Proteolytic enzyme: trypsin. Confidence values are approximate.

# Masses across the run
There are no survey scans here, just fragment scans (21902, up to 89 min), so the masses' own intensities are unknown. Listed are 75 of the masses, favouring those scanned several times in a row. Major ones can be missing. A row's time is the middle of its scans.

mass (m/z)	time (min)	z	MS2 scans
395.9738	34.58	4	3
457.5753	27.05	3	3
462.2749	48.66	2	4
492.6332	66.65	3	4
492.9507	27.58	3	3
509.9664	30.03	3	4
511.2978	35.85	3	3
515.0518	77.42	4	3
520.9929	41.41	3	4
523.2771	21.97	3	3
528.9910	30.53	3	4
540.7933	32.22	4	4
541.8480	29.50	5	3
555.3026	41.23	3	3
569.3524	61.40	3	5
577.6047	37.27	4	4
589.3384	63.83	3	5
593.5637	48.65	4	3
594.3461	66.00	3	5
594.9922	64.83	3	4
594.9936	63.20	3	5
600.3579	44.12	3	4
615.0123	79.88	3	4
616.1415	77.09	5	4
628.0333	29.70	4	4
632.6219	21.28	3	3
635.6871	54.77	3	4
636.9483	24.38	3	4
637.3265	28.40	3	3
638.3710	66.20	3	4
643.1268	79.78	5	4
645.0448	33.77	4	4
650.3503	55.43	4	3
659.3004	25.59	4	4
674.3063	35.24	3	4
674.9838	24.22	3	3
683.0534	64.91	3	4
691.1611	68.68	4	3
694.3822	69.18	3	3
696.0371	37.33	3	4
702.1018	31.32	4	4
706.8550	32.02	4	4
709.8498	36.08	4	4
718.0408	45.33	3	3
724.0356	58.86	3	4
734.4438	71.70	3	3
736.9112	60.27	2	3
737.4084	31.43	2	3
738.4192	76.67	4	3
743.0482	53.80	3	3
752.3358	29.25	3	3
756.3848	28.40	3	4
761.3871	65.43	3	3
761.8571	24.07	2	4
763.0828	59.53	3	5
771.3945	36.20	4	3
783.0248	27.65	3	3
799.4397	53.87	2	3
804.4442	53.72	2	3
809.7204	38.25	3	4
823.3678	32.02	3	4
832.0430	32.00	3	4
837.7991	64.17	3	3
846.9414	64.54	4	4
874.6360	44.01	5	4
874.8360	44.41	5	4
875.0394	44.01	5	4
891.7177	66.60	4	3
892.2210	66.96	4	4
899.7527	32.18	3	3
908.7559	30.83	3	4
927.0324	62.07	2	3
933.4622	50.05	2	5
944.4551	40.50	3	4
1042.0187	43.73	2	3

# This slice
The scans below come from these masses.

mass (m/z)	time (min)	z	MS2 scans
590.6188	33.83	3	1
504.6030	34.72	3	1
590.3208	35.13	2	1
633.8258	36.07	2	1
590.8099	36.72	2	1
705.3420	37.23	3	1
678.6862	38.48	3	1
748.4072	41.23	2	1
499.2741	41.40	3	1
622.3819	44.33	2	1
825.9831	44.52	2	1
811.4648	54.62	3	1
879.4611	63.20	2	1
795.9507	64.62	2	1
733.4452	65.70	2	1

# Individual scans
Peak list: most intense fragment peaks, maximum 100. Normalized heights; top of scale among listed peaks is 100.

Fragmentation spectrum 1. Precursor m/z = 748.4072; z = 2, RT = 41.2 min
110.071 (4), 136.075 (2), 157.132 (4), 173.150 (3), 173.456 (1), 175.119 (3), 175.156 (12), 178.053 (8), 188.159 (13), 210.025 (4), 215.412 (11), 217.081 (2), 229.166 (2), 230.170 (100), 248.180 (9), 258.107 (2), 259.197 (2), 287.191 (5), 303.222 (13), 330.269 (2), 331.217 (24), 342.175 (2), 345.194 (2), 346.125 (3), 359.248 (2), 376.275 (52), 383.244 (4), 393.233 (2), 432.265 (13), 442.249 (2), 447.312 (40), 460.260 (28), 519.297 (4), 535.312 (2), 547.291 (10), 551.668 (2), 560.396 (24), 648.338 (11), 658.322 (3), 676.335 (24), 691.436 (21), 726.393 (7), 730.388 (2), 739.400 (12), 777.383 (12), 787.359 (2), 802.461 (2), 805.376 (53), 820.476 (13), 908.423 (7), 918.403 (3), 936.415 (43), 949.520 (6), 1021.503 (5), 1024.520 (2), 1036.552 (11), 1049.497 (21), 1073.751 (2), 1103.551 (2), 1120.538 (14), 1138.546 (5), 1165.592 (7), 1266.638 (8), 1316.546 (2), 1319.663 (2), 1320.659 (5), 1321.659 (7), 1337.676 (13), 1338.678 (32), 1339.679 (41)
What it could be:
1. [TMT6plex]-TESEEMLAK[TMT6plex] (high)
Explained peaks:
m/z 217.081: internal ES
m/z 230.170: intact tag
m/z 303.222: a1
m/z 331.217: b1
m/z 346.125: internal ESE
m/z 359.248: y1-NH3
m/z 376.275: y1
m/z 432.265: a2
m/z 442.249: b2-H2O
m/z 447.312: y2
m/z 460.260: b2
m/z 519.297: a3
m/z 547.291: b3
m/z 560.396: y3
m/z 648.338: a4
m/z 658.322: b4-H2O
m/z 676.335: b4
m/z 691.436: y4
m/z 739.400: prec-H2O++
m/z 777.383: a5
m/z 787.359: b5-H2O
m/z 802.461: y5-H2O
m/z 805.376: b5
m/z 820.476: y5
m/z 908.423: a6
m/z 918.403: b6-H2O
m/z 936.415: b6
m/z 949.520: y6
m/z 1021.503: a7
m/z 1036.552: y7
m/z 1049.497: b7
m/z 1120.538: b8
m/z 1165.592: y8

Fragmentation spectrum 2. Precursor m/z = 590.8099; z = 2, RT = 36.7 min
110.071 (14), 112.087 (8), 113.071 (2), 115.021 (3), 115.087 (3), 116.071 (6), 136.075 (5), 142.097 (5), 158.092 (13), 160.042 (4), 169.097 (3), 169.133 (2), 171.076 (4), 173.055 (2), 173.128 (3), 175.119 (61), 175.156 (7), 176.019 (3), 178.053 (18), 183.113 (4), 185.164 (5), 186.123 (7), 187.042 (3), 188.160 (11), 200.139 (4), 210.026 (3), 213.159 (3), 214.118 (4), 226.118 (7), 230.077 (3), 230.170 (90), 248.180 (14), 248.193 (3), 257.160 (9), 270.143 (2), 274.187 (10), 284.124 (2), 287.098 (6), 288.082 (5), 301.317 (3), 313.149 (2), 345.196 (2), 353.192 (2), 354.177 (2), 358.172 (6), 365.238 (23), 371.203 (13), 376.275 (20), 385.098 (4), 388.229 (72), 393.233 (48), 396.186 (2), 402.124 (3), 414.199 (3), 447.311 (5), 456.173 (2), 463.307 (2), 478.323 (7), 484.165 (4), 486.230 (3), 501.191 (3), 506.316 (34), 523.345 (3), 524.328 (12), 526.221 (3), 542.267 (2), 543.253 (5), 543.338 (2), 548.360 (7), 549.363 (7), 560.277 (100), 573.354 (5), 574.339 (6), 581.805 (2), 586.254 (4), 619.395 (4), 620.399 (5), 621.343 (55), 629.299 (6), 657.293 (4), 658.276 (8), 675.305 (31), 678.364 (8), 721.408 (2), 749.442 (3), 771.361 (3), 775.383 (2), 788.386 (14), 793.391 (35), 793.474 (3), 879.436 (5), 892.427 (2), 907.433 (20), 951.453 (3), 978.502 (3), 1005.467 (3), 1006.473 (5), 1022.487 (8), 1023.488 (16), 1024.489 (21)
What it could be:
1. [TMT6plex]-YLN[Deamidated]GDNVR (high)
Explained peaks:
m/z 112.087: imm. R-NH3
m/z 136.075: imm. Y
m/z 158.092: y1-NH3
m/z 173.055: internal N[Deamidated]G
m/z 175.119: y1
m/z 186.123: internal NV-CO
m/z 214.118: internal NV
m/z 230.077: internal DN
m/z 230.170: intact tag
m/z 257.160: y2-NH3
m/z 274.187: y2
m/z 287.098: internal GDN
m/z 288.082: internal N[Deamidated]GD
m/z 365.238: a1
m/z 371.203: y3-NH3
m/z 388.229: y3
m/z 393.233: b1
m/z 402.124: internal N[Deamidated]GDN
m/z 478.323: a2
m/z 486.230: y4-NH3
m/z 506.316: b2
m/z 542.267: y5-H2O
m/z 543.253: y5-NH3
m/z 560.277: y5
m/z 581.805: prec-H2O++
m/z 621.343: b3
m/z 657.293: y6-H2O
m/z 658.276: y6-NH3
m/z 675.305: y6
m/z 678.364: b4
m/z 771.361: y7-NH3
m/z 775.383: b5-H2O
m/z 788.386: y7
m/z 793.391: b5
m/z 879.436: a6
m/z 907.433: b6

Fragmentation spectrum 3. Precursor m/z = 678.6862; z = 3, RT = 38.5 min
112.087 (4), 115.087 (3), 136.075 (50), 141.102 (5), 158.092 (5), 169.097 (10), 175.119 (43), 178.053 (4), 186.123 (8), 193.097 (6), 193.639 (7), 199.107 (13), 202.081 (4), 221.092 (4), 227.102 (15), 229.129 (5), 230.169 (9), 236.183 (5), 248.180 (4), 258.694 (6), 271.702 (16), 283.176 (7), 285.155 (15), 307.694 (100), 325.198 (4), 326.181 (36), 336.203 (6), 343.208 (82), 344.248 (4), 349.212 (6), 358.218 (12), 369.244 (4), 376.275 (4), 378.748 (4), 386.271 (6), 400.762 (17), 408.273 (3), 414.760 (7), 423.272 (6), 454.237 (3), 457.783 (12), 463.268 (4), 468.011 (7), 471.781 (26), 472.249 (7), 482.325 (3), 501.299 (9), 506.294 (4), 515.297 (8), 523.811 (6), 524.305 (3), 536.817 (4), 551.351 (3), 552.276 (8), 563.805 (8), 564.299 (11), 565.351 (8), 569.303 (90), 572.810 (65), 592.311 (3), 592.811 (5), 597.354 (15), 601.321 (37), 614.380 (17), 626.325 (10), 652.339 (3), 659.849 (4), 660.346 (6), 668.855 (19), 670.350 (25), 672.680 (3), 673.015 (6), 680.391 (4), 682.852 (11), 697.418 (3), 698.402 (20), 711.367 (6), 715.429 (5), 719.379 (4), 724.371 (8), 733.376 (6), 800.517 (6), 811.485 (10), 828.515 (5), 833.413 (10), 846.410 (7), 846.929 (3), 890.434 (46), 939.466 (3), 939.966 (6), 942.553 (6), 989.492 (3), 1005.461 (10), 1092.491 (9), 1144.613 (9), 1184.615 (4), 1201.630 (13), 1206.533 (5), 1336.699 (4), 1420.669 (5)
What it could be:
1. [TMT6plex]-RIDTLNSDGYTPEPAR (high)
Explained peaks:
m/z 112.087: imm. R-NH3
m/z 136.075: imm. Y
m/z 141.102: internal PA-CO
m/z 158.092: y1-NH3
m/z 169.097: internal PA
m/z 175.119: y1
m/z 193.097: internal GY-CO
m/z 193.639: b1++
m/z 199.107: internal TP
m/z 202.081: internal NS
m/z 221.092: internal GY
m/z 227.102: internal PE
m/z 229.129: y2-NH3
m/z 230.169: intact tag
m/z 285.155: y5++
m/z 307.694: b3++
m/z 325.198: y3-H2O
m/z 326.181: y3-NH3
m/z 343.208: y3
m/z 349.212: b4-H2O++
m/z 358.218: b4++
m/z 386.271: b1
m/z 414.760: b5++
m/z 454.237: y4-H2O
m/z 463.268: b6-NH3++
m/z 471.781: b6++
m/z 472.249: y4
m/z 482.325: b2-NH3
m/z 506.294: b7-H2O++
m/z 515.297: b7++
m/z 552.276: y5-NH3
m/z 563.805: b8-H2O++
m/z 564.299: b8-NH3++
m/z 569.303: y5
m/z 572.810: b8++
m/z 592.311: b9-H2O++
m/z 592.811: b9-NH3++
m/z 597.354: b3-NH3
m/z 601.321: b9++
m/z 614.380: b3
m/z 652.339: y6-H2O
m/z 670.350: y6
m/z 672.680: prec-H2O+++
m/z 673.015: prec-NH3+++
m/z 682.852: b10++
m/z 697.418: b4-H2O
m/z 698.402: b4-NH3
m/z 715.429: b4
m/z 724.371: b11-H2O++
m/z 733.376: b11++
m/z 800.517: a5
m/z 811.485: b5-NH3
m/z 828.515: b5
m/z 833.413: y7
m/z 890.434: y8
m/z 942.553: b6
m/z 1005.461: y9
m/z 1092.491: y10
m/z 1144.613: b8
m/z 1184.615: b9-NH3
m/z 1201.630: b9
m/z 1206.533: y11
m/z 1420.669: y13

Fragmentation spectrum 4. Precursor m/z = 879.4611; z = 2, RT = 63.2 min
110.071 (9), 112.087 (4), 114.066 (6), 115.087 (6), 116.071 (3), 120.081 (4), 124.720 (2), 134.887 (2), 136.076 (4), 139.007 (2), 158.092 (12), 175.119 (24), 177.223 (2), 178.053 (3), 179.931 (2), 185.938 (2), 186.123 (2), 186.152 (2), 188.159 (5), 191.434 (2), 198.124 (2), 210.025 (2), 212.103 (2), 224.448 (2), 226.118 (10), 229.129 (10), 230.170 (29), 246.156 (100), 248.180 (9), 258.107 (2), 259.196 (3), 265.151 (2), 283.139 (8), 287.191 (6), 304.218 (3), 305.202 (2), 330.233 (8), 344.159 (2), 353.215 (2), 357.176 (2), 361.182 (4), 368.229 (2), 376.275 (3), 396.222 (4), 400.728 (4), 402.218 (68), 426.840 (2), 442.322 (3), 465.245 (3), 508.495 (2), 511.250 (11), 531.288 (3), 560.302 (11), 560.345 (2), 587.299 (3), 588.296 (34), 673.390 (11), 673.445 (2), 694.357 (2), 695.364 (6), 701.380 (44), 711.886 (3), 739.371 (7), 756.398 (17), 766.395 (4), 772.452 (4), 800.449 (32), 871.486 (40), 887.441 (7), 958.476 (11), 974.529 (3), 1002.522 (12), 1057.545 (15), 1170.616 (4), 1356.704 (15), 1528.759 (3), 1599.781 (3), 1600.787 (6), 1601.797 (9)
What it could be:
1. [TMT6plex]-GDWLVAMPQGLDAR (high)
Explained peaks:
m/z 112.087: imm. R-NH3
m/z 158.092: y1-NH3
m/z 175.119: y1
m/z 198.124: internal PQ-CO
m/z 226.118: internal PQ
m/z 229.129: y2-NH3
m/z 230.170: intact tag
m/z 246.156: y2
m/z 259.196: a1
m/z 283.139: internal PQG
m/z 287.191: b1
m/z 344.159: y3-NH3
m/z 357.176: internal GLDA
m/z 361.182: y3
m/z 396.222: internal PQGL
m/z 402.218: b2
m/z 511.250: internal PQGLD
m/z 531.288: y5
m/z 560.302: a3
m/z 588.296: b3
m/z 673.390: a4
m/z 701.380: b4
m/z 739.371: y7-NH3
m/z 756.398: y7
m/z 772.452: a5
m/z 800.449: b5
m/z 871.486: b6
m/z 887.441: y8
m/z 958.476: y9
m/z 974.529: a7
m/z 1002.522: b7
m/z 1057.545: y10
m/z 1356.704: y12

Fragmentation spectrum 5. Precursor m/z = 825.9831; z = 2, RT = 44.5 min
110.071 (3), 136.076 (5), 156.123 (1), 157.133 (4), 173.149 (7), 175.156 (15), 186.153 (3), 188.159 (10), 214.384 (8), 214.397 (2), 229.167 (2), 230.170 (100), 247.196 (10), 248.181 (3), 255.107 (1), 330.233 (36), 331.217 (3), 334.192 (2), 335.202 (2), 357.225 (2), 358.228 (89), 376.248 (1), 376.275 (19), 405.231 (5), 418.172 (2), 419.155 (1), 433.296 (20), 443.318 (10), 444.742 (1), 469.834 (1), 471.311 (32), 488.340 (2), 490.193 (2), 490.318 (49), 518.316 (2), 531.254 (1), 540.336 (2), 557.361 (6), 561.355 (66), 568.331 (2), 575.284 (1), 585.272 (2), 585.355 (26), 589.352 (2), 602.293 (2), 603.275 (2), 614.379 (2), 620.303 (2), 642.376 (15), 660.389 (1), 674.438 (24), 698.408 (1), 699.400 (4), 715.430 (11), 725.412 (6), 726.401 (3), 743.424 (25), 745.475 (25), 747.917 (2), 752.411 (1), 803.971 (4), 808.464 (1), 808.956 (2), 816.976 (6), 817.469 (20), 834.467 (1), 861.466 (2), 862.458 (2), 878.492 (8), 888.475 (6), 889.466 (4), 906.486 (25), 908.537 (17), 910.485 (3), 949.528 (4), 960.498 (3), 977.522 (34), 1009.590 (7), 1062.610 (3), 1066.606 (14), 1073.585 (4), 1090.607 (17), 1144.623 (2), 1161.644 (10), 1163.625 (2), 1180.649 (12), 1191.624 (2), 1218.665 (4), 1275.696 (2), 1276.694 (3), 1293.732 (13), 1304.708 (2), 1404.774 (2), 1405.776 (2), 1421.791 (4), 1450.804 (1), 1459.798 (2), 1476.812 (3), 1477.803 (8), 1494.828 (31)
What it could be:
1. [TMT6plex]-QLNGTYAIAGGK[TMT6plex] (high)
Explained peaks:
m/z 136.076: imm. Y
m/z 230.170: intact tag
m/z 330.233: a1
m/z 358.228: b1
m/z 376.275: y1
m/z 433.296: y2
m/z 443.318: a2
m/z 471.311: b2
m/z 490.318: y3
m/z 557.361: a3
m/z 561.355: y4
m/z 568.331: b3-NH3
m/z 585.355: b3
m/z 614.379: a4
m/z 642.376: b4
m/z 674.438: y5
m/z 715.430: a5
m/z 725.412: b5-H2O
m/z 726.401: b5-NH3
m/z 743.424: b5
m/z 745.475: y6
m/z 816.976: prec-H2O++
m/z 817.469: prec-NH3++
m/z 878.492: a6
m/z 888.475: b6-H2O
m/z 889.466: b6-NH3
m/z 906.486: b6
m/z 908.537: y7
m/z 949.528: a7
m/z 960.498: b7-NH3
m/z 977.522: b7
m/z 1009.590: y8
m/z 1062.610: a8
m/z 1066.606: y9
m/z 1073.585: b8-NH3
m/z 1090.607: b8
m/z 1144.623: b9-NH3
m/z 1161.644: b9
m/z 1163.625: y10-NH3
m/z 1180.649: y10
m/z 1218.665: b10
m/z 1275.696: b11
m/z 1293.732: y11

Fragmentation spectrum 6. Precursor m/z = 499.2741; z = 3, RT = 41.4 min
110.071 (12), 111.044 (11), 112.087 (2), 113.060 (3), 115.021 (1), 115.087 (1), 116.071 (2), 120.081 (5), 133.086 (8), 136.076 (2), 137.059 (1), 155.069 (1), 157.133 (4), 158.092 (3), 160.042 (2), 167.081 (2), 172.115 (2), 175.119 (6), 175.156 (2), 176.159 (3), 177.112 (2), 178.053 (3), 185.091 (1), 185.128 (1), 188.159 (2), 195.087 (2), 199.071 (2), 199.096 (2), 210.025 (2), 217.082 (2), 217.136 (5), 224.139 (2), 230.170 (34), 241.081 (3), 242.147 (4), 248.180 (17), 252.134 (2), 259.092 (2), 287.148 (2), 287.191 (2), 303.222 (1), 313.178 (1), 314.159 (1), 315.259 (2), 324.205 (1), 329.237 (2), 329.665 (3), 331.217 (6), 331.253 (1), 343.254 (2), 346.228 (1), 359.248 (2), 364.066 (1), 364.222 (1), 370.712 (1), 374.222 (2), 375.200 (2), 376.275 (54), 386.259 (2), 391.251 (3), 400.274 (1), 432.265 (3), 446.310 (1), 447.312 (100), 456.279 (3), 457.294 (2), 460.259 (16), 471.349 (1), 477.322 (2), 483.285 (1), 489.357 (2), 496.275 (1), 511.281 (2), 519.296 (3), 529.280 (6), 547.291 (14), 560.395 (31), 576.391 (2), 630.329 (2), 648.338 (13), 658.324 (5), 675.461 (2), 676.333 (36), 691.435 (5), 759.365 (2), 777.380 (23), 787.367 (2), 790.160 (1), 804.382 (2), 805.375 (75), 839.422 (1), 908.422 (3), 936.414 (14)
Same neutral mass as scan 1, in a different charge state and at about the same time. Shared peaks include scan 1's b3, b4, b5, b6, y1, y2, y3 and y4.
What it could be:
1. [TMT6plex]-TESEEMLAK[TMT6plex] (high)
Explained peaks:
m/z 157.133: internal LA-CO
m/z 185.128: internal LA
m/z 199.071: internal ES-H2O
m/z 217.082: internal ES
m/z 230.170: intact tag
m/z 241.081: internal EE-H2O
m/z 259.092: internal EE
m/z 303.222: a1
m/z 331.217: b1
m/z 359.248: y1-NH3
m/z 376.275: y1
m/z 432.265: a2
m/z 447.312: y2
m/z 460.259: b2
m/z 519.296: a3
m/z 529.280: b3-H2O
m/z 547.291: b3
m/z 560.395: y3
m/z 648.338: a4
m/z 658.324: b4-H2O
m/z 676.333: b4
m/z 691.435: y4
m/z 777.380: a5
m/z 787.367: b5-H2O
m/z 805.375: b5
m/z 908.422: a6
m/z 936.414: b6

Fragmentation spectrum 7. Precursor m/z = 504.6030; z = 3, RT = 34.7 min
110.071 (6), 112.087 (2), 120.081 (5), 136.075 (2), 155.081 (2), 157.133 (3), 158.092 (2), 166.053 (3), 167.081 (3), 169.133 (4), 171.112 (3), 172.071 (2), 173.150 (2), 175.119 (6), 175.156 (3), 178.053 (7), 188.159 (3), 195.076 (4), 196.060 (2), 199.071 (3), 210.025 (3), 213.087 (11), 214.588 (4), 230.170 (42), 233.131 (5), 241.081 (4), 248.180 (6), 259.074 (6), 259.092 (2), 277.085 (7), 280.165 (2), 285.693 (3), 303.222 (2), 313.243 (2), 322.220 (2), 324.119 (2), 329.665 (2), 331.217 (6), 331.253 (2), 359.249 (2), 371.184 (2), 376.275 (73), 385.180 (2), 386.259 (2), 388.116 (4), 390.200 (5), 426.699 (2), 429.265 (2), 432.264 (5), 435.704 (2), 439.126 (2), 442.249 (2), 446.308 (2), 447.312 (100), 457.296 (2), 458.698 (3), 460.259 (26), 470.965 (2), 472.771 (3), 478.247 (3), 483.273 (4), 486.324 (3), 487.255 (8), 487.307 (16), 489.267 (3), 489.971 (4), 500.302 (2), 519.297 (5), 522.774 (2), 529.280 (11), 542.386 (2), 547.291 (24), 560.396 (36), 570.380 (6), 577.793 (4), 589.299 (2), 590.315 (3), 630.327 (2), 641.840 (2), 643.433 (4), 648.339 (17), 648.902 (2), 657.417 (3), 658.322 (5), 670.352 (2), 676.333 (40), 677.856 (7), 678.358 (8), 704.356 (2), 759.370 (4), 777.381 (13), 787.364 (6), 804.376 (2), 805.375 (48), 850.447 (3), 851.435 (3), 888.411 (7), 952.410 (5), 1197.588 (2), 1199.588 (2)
Relative to scan 6, the neutral mass is about 15.99 Da heavier. Recurring here: scan 6's b1, b2, b3, b4, b5, y1, y2 and y3. Shifted by that mass: that scan's b6 to 952.410.
What it could be:
1. [TMT6plex]-TESEEM[Oxidation]LAK[TMT6plex] (fairly high)
Explained peaks:
m/z 230.170: intact tag
m/z 241.081: internal EE-H2O
m/z 259.074: internal EM[Oxidation]-H2O
m/z 259.092: internal EE
m/z 277.085: internal EM[Oxidation]
m/z 303.222: a1
m/z 331.217: b1
m/z 359.249: y1-NH3
m/z 376.275: y1
m/z 432.264: a2
m/z 442.249: b2-H2O
m/z 447.312: y2
m/z 460.259: b2
m/z 483.273: prec-CH4SO+++
m/z 519.297: a3
m/z 529.280: b3-H2O
m/z 542.386: y3-H2O
m/z 547.291: b3
m/z 560.396: y3
m/z 643.433: y4-CH4SO
m/z 648.339: a4
m/z 658.322: b4-H2O
m/z 676.333: b4
m/z 777.381: a5
m/z 787.364: b5-H2O
m/z 805.375: b5
m/z 888.411: b6-CH4SO
m/z 952.410: b6

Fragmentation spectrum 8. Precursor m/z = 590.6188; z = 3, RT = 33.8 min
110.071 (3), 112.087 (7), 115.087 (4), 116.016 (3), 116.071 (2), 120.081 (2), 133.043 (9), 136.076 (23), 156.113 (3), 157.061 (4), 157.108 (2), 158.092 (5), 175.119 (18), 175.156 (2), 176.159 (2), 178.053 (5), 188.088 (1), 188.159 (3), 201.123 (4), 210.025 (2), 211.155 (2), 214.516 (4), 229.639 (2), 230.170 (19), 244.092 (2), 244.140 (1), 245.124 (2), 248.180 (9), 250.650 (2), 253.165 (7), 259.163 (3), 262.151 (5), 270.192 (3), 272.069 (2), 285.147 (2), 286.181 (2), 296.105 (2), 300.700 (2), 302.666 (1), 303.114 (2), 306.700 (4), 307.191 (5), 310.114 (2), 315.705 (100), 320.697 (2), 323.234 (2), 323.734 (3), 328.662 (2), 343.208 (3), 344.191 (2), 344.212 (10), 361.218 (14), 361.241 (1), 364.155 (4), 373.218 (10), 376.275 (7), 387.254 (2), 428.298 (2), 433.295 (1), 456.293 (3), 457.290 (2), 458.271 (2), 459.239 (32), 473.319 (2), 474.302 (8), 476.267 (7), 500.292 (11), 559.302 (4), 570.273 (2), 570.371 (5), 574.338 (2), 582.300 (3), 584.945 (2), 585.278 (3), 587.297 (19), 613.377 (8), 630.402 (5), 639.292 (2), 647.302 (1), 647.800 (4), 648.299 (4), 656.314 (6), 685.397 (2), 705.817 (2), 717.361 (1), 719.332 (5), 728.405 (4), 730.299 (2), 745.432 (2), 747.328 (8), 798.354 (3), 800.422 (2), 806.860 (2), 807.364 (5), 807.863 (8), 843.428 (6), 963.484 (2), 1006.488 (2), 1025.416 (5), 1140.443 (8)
What it could be:
1. [TMT6plex]-NDQC[Carbamidomethyl]YDDIRVSR (high)
Explained peaks:
m/z 112.087: imm. R-NH3
m/z 133.043: imm. C(cam)
m/z 136.076: imm. Y
m/z 157.108: y1-H2O
m/z 158.092: y1-NH3
m/z 175.119: y1
m/z 230.170: intact tag
m/z 244.092: internal DQ
m/z 244.140: y2-H2O
m/z 245.124: y2-NH3
m/z 250.650: y4-NH3++
m/z 259.163: y4++
m/z 262.151: y2
m/z 270.192: internal IR
m/z 306.700: y5-H2O++
m/z 307.191: y5-NH3++
m/z 315.705: y5++
m/z 343.208: y3-H2O
m/z 344.191: y3-NH3
m/z 344.212: b1
m/z 361.218: y3
m/z 373.218: y6++
m/z 456.293: internal IRVS
m/z 459.239: b2
m/z 500.292: y4-NH3
m/z 559.302: a3
m/z 570.273: b3-NH3
m/z 584.945: prec-NH3+++
m/z 585.278: prec-NH3+++ M+1
m/z 587.297: b3
m/z 613.377: y5-NH3
m/z 630.402: y5
m/z 647.302: y10-H2O++
m/z 647.800: y10-NH3++
m/z 648.299: y10-NH3++ M+1
m/z 656.314: y10++
m/z 719.332: a4
m/z 728.405: y6-NH3
m/z 730.299: b4-NH3
m/z 745.432: y6
m/z 747.328: b4
m/z 843.428: y7-NH3
m/z 1006.488: y8-NH3
m/z 1025.416: b6
m/z 1140.443: b7

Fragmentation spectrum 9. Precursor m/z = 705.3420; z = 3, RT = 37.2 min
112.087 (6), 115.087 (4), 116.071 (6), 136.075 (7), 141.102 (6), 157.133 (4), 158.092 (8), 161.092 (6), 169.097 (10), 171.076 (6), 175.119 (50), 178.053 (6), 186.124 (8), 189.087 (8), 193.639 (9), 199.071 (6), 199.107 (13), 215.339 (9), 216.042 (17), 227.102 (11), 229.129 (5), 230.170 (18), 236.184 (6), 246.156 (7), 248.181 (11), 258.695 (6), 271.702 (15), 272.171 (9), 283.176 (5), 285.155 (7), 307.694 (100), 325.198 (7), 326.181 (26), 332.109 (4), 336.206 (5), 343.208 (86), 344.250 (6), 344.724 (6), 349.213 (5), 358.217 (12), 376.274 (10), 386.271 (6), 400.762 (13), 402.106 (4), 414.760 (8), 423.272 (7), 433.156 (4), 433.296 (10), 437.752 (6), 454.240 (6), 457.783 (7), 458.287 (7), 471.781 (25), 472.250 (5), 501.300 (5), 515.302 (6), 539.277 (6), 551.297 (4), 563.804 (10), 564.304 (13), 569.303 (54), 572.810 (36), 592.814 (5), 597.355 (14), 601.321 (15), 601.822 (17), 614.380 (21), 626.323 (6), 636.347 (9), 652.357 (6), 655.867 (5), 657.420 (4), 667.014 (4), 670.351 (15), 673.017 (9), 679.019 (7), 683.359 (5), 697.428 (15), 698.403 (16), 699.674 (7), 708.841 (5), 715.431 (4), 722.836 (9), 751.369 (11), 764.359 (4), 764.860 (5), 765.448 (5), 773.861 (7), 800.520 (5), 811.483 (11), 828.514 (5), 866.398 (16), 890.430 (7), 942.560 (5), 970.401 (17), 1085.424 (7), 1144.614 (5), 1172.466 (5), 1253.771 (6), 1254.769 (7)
Relative to scan 3, this peptide measures about 79.97 Da heavier. Shared peaks include scan 3's b8++, b9++, y1, y3, y4, y5, y5++ and y6. Moved by the same mass, divided by the ion's charge: scan 3's b10++ to 722.836, y8 to 970.401, y9 to 1085.424, y10 to 1172.466.
What it could be:
1. [TMT6plex]-RIDTLNSDGY[Phospho]TPEPAR (high)
Explained peaks:
m/z 112.087: imm. R-NH3
m/z 136.075: imm. Y
m/z 141.102: internal PA-CO
m/z 158.092: y1-NH3
m/z 169.097: internal PA
m/z 175.119: y1
m/z 193.639: b1++
m/z 199.107: internal TP
m/z 216.042: imm. Y(ph)
m/z 227.102: internal PE
m/z 229.129: y2-NH3
m/z 230.170: intact tag
m/z 246.156: y2
m/z 285.155: y5++
m/z 307.694: b3++
m/z 325.198: y3-H2O
m/z 326.181: y3-NH3
m/z 343.208: y3
m/z 349.213: b4-H2O++
m/z 358.217: b4++
m/z 386.271: b1
m/z 402.106: internal GY[Phospho]T
m/z 414.760: b5++
m/z 454.240: y4-H2O
m/z 471.781: b6++
m/z 472.250: y4
m/z 515.302: b7++
m/z 551.297: y5-H2O
m/z 563.804: b8-H2O++
m/z 564.304: b8-H2O++ M+1
m/z 569.303: y5
m/z 572.810: b8++
m/z 597.355: b3-NH3
m/z 601.321: b9++
m/z 601.822: b9++ M+1
m/z 614.380: b3
m/z 670.351: y6
m/z 698.403: b4-NH3
m/z 715.431: b4
m/z 722.836: b10++
m/z 764.359: b11-H2O++
m/z 764.860: b11-H2O++ M+1
m/z 800.520: a5
m/z 811.483: b5-NH3
m/z 828.514: b5
m/z 942.560: b6
m/z 970.401: y8
m/z 1085.424: y9
m/z 1144.614: b8
m/z 1172.466: y10

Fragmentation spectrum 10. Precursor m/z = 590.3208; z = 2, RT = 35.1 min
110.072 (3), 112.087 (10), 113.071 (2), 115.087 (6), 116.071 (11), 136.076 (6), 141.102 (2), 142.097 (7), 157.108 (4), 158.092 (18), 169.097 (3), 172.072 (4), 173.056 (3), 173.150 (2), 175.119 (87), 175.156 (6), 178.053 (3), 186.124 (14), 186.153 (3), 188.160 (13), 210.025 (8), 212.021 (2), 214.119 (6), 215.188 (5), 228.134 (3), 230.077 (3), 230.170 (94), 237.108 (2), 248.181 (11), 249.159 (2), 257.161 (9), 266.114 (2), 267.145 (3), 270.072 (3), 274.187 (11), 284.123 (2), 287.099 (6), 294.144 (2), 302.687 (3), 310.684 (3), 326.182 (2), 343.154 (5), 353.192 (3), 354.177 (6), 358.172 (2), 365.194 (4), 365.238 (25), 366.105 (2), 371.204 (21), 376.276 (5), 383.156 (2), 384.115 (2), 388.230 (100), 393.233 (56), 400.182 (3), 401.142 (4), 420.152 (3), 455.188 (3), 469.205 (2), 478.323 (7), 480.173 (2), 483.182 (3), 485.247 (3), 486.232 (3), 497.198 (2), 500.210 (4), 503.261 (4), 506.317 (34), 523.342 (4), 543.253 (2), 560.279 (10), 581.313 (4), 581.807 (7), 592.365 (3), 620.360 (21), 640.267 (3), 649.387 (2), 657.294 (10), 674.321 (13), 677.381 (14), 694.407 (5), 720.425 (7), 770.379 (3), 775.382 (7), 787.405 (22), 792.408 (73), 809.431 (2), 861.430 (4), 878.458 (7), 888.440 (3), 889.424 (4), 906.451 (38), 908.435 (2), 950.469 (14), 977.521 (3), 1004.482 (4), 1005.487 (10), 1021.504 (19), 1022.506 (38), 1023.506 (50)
Against scan 2, the neutral mass is about 0.98 Da lighter. Recurring here: scan 2's b1, b2, y1, y2, y3 and y5. Moved by the same mass: that scan's b3 to 620.360, b4 to 677.381, b5 to 792.408, b6 to 906.451, y6 to 674.321.
What it could be:
1. [TMT6plex]-YLNGDNVR (high)
Explained peaks:
m/z 112.087: imm. R-NH3
m/z 136.076: imm. Y
m/z 157.108: y1-H2O
m/z 158.092: y1-NH3
m/z 172.072: internal NG
m/z 173.056: internal GD
m/z 175.119: y1
m/z 186.124: internal NV-CO
m/z 214.119: internal NV
m/z 228.134: internal LN
m/z 230.077: internal DN
m/z 230.170: intact tag
m/z 257.161: y2-NH3
m/z 274.187: y2
m/z 287.099: internal NGD
m/z 365.238: a1
m/z 371.204: y3-NH3
m/z 388.230: y3
m/z 393.233: b1
m/z 400.182: internal LNGD
m/z 401.142: internal NGDN
m/z 478.323: a2
m/z 485.247: y4-H2O
m/z 486.232: y4-NH3
m/z 503.261: y4
m/z 506.317: b2
m/z 543.253: y5-NH3
m/z 560.279: y5
m/z 581.313: prec-H2O++
m/z 581.807: prec-NH3++
m/z 592.365: a3
m/z 620.360: b3
m/z 649.387: a4
m/z 657.294: y6-NH3
m/z 674.321: y6
m/z 677.381: b4
m/z 770.379: y7-NH3
m/z 775.382: b5-NH3
m/z 787.405: y7
m/z 792.408: b5
m/z 878.458: a6
m/z 888.440: b6-H2O
m/z 889.424: b6-NH3
m/z 906.451: b6

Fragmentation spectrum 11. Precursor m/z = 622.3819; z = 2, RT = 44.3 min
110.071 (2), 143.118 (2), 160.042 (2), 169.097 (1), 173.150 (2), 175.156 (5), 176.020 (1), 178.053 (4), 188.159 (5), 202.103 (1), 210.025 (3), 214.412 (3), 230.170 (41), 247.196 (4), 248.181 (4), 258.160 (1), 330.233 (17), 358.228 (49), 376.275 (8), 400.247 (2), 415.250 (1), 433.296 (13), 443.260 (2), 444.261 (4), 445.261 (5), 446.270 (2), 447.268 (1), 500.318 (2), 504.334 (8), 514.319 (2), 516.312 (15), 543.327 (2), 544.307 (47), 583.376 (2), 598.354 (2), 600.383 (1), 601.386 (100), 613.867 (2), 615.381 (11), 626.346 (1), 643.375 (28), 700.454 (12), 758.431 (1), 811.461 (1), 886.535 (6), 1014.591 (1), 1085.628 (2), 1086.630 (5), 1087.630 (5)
What it could be:
1. [TMT6plex]-QWVPAGK[TMT6plex] (high)
Explained peaks:
m/z 169.097: internal PA
m/z 230.170: intact tag
m/z 330.233: a1
m/z 358.228: b1
m/z 376.275: y1
m/z 433.296: y2
m/z 504.334: y3
m/z 516.312: a2
m/z 544.307: b2
m/z 583.376: y4-H2O
m/z 601.386: y4
m/z 613.867: prec-NH3++
m/z 615.381: a3
m/z 626.346: b3-NH3
m/z 643.375: b3
m/z 700.454: y5
m/z 811.461: b5
m/z 886.535: y6

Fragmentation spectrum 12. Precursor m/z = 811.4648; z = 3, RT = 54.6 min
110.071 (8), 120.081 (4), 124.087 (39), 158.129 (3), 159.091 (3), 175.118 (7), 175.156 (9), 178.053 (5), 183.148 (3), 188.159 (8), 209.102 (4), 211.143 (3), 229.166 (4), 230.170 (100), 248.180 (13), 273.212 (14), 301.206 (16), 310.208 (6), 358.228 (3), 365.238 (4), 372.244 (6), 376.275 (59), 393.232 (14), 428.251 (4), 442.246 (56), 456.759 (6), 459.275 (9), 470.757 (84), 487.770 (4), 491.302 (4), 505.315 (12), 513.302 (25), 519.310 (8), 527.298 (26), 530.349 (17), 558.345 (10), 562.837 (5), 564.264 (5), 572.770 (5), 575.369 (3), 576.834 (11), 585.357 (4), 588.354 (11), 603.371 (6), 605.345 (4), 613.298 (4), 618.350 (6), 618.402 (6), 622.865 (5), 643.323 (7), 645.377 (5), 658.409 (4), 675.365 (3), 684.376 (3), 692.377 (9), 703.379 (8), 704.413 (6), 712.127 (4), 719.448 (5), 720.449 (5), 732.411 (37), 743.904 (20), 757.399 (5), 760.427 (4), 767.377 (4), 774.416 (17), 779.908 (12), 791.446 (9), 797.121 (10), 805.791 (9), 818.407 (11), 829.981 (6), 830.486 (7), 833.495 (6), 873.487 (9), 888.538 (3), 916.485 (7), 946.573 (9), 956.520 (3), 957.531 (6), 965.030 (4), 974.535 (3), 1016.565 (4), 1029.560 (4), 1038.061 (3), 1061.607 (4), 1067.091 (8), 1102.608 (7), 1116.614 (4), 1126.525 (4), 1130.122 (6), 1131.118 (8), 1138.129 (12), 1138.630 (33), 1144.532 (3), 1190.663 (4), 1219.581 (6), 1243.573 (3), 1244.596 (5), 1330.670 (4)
What it could be:
1. [TMT6plex]-ATGVSEVTIRQDLNTLEK[TMT6plex] (high)
Explained peaks:
m/z 230.170: intact tag
m/z 273.212: a1
m/z 301.206: b1
m/z 376.275: y1
m/z 459.275: b3
m/z 505.315: y2
m/z 530.349: a4
m/z 558.345: b4
m/z 618.402: y3
m/z 645.377: b5
m/z 719.448: y4
m/z 743.904: b12++
m/z 774.416: b6
m/z 791.446: b13-H2O++
m/z 805.791: prec-NH3+++
m/z 829.981: y12++
m/z 830.486: y12++ M+1
m/z 833.495: y5
m/z 873.487: b7
m/z 946.573: y6
m/z 956.520: b8-H2O
m/z 974.535: b8
m/z 1061.607: y7

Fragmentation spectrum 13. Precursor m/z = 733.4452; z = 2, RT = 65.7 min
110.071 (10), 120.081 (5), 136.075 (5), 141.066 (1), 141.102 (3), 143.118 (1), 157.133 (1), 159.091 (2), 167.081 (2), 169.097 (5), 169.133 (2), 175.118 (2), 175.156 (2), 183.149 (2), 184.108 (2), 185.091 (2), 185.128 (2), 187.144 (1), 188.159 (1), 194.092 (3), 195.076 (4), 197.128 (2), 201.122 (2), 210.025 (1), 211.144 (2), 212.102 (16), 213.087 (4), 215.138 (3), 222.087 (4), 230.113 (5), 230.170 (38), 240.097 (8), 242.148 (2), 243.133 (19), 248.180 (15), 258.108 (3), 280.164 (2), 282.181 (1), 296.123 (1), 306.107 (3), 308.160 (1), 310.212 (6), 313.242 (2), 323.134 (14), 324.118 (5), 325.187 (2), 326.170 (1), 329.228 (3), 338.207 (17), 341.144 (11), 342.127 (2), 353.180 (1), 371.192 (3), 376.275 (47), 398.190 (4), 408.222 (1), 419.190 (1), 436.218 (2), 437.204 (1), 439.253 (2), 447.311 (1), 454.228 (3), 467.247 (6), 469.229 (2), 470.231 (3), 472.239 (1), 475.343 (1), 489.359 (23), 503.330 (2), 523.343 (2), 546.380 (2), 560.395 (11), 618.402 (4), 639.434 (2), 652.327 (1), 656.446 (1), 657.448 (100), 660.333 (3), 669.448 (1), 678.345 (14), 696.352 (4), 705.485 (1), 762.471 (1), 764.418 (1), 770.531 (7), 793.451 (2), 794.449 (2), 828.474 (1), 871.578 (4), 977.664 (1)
What it could be: no reliable match

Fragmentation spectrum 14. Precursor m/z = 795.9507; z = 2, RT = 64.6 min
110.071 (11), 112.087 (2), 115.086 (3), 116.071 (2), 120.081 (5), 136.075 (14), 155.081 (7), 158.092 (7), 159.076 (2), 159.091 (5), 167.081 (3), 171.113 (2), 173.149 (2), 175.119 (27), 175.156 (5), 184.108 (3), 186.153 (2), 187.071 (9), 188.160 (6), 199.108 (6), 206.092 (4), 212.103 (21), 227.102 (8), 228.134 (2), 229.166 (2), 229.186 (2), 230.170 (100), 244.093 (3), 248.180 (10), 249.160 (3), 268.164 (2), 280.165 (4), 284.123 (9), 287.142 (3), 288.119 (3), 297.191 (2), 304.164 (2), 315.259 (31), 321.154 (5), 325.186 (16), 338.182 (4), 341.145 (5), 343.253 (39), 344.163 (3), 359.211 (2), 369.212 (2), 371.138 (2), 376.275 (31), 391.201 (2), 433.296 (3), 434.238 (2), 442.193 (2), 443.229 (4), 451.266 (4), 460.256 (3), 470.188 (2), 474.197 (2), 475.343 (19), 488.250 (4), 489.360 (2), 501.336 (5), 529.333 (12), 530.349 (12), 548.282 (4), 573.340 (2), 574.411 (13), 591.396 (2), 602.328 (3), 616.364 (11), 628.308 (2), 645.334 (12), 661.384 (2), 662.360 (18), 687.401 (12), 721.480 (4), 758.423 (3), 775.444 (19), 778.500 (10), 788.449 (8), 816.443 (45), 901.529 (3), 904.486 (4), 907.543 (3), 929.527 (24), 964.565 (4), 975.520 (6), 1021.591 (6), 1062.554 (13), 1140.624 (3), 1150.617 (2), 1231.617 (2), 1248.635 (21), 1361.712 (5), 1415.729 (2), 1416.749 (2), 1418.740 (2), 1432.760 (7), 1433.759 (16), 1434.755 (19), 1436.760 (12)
What it could be:
1. [TMT6plex]-LWSAEIPNLYR (low)
2. [TMT6plex]-LWSAEIPNIYR (low)
Explained peaks (top candidate):
m/z 112.087: imm. R-NH3
m/z 136.075: imm. Y
m/z 158.092: y1-NH3
m/z 159.076: internal SA
m/z 159.091: imm. W
m/z 175.119: y1
m/z 184.108: internal PN-CO
m/z 212.103: internal PN
m/z 228.134: internal NL
m/z 230.170: intact tag
m/z 288.119: internal SAE
m/z 315.259: a1
m/z 321.154: y2-NH3
m/z 325.186: internal IPN
m/z 338.182: y2
m/z 343.253: b1
m/z 434.238: y3-NH3
m/z 451.266: y3
m/z 474.197: internal WSAE
m/z 488.250: internal PNLY
m/z 501.336: a2
m/z 529.333: b2
m/z 548.282: y4-NH3
m/z 616.364: b3
m/z 645.334: y5-NH3
m/z 662.360: y5
m/z 687.401: b4
m/z 758.423: y6-NH3
m/z 775.444: y6
m/z 788.449: a5
m/z 816.443: b5
m/z 901.529: a6
m/z 904.486: y7
m/z 929.527: b6
m/z 975.520: y8
m/z 1062.554: y9
m/z 1140.624: b8
m/z 1231.617: y10-NH3
m/z 1248.635: y10

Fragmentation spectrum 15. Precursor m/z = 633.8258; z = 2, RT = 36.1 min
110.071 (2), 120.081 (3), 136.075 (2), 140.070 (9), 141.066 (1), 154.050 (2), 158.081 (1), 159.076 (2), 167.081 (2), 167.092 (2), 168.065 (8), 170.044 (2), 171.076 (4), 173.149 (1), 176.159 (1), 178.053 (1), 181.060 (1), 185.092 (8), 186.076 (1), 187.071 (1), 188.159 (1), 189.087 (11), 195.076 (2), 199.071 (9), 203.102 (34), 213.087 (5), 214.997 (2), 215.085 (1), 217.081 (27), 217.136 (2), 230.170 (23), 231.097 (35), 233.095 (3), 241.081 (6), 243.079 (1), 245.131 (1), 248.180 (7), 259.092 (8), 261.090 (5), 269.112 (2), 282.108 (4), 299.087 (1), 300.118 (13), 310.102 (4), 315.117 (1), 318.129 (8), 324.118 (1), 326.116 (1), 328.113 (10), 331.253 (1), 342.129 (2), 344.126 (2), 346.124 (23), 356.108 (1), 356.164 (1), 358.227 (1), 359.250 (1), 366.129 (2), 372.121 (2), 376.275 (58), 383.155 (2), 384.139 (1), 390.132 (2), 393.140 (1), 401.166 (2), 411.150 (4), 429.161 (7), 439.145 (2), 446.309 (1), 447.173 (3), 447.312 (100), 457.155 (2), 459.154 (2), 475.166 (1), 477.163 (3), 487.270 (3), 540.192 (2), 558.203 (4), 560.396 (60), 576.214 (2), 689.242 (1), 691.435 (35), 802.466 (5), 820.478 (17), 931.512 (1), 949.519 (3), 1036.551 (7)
Relative to scan 1, the neutral mass is about 229.16 Da lighter. Shared peaks include scan 1's y1, y2, y3, y4, y5, y6 and y7. Moved by the same mass: that scan's b2 to 231.097, b3 to 318.129, b4 to 447.173, b5 to 576.214.
What it could be:
1. TESEEMLAK[TMT6plex] (high)
Explained peaks:
m/z 189.087: internal ES-CO
m/z 199.071: internal ES-H2O
m/z 203.102: a2
m/z 213.087: b2-H2O
m/z 217.081: internal ES
m/z 217.136: internal ML-CO
m/z 230.170: intact tag
m/z 231.097: b2
m/z 233.095: internal EM-CO
m/z 241.081: internal EE-H2O
m/z 243.079: internal EM-H2O
m/z 245.131: internal ML
m/z 259.092: internal EE
m/z 261.090: internal EM
m/z 300.118: b3-H2O
m/z 318.129: b3
m/z 328.113: internal ESE-H2O
m/z 346.124: internal ESE
m/z 359.250: y1-NH3
m/z 372.121: internal EEM-H2O
m/z 376.275: y1
m/z 390.132: internal EEM
m/z 429.161: b4-H2O
m/z 447.173: b4
m/z 447.312: y2
m/z 475.166: internal ESEE
m/z 477.163: internal SEEM
m/z 558.203: b5-H2O
m/z 560.396: y3
m/z 576.214: b5
m/z 689.242: b6-H2O
m/z 691.435: y4
m/z 802.466: y5-H2O
m/z 820.478: y5
m/z 931.512: y6-H2O
m/z 949.519: y6
m/z 1036.551: y7

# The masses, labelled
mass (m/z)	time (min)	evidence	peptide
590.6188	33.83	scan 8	[TMT6plex]-NDQC[Carbamidomethyl]YDDIRVSR
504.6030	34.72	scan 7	[TMT6plex]-TESEEM[Oxidation]LAK[TMT6plex]
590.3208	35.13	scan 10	[TMT6plex]-YLNGDNVR
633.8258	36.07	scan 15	TESEEMLAK[TMT6plex]
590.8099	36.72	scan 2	[TMT6plex]-YLN[Deamidated]GDNVR
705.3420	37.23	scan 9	[TMT6plex]-RIDTLNSDGY[Phospho]TPEPAR
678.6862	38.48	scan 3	[TMT6plex]-RIDTLNSDGYTPEPAR
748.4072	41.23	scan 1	[TMT6plex]-TESEEMLAK[TMT6plex]
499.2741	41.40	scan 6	[TMT6plex]-TESEEMLAK[TMT6plex]
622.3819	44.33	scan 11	[TMT6plex]-QWVPAGK[TMT6plex]
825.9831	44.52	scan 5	[TMT6plex]-QLNGTYAIAGGK[TMT6plex]
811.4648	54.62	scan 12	[TMT6plex]-ATGVSEVTIRQDLNTLEK[TMT6plex]
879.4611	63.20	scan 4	[TMT6plex]-GDWLVAMPQGLDAR
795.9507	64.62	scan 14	[TMT6plex]-LWSAEIPNLYR (I or L uncertain)
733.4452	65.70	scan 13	no label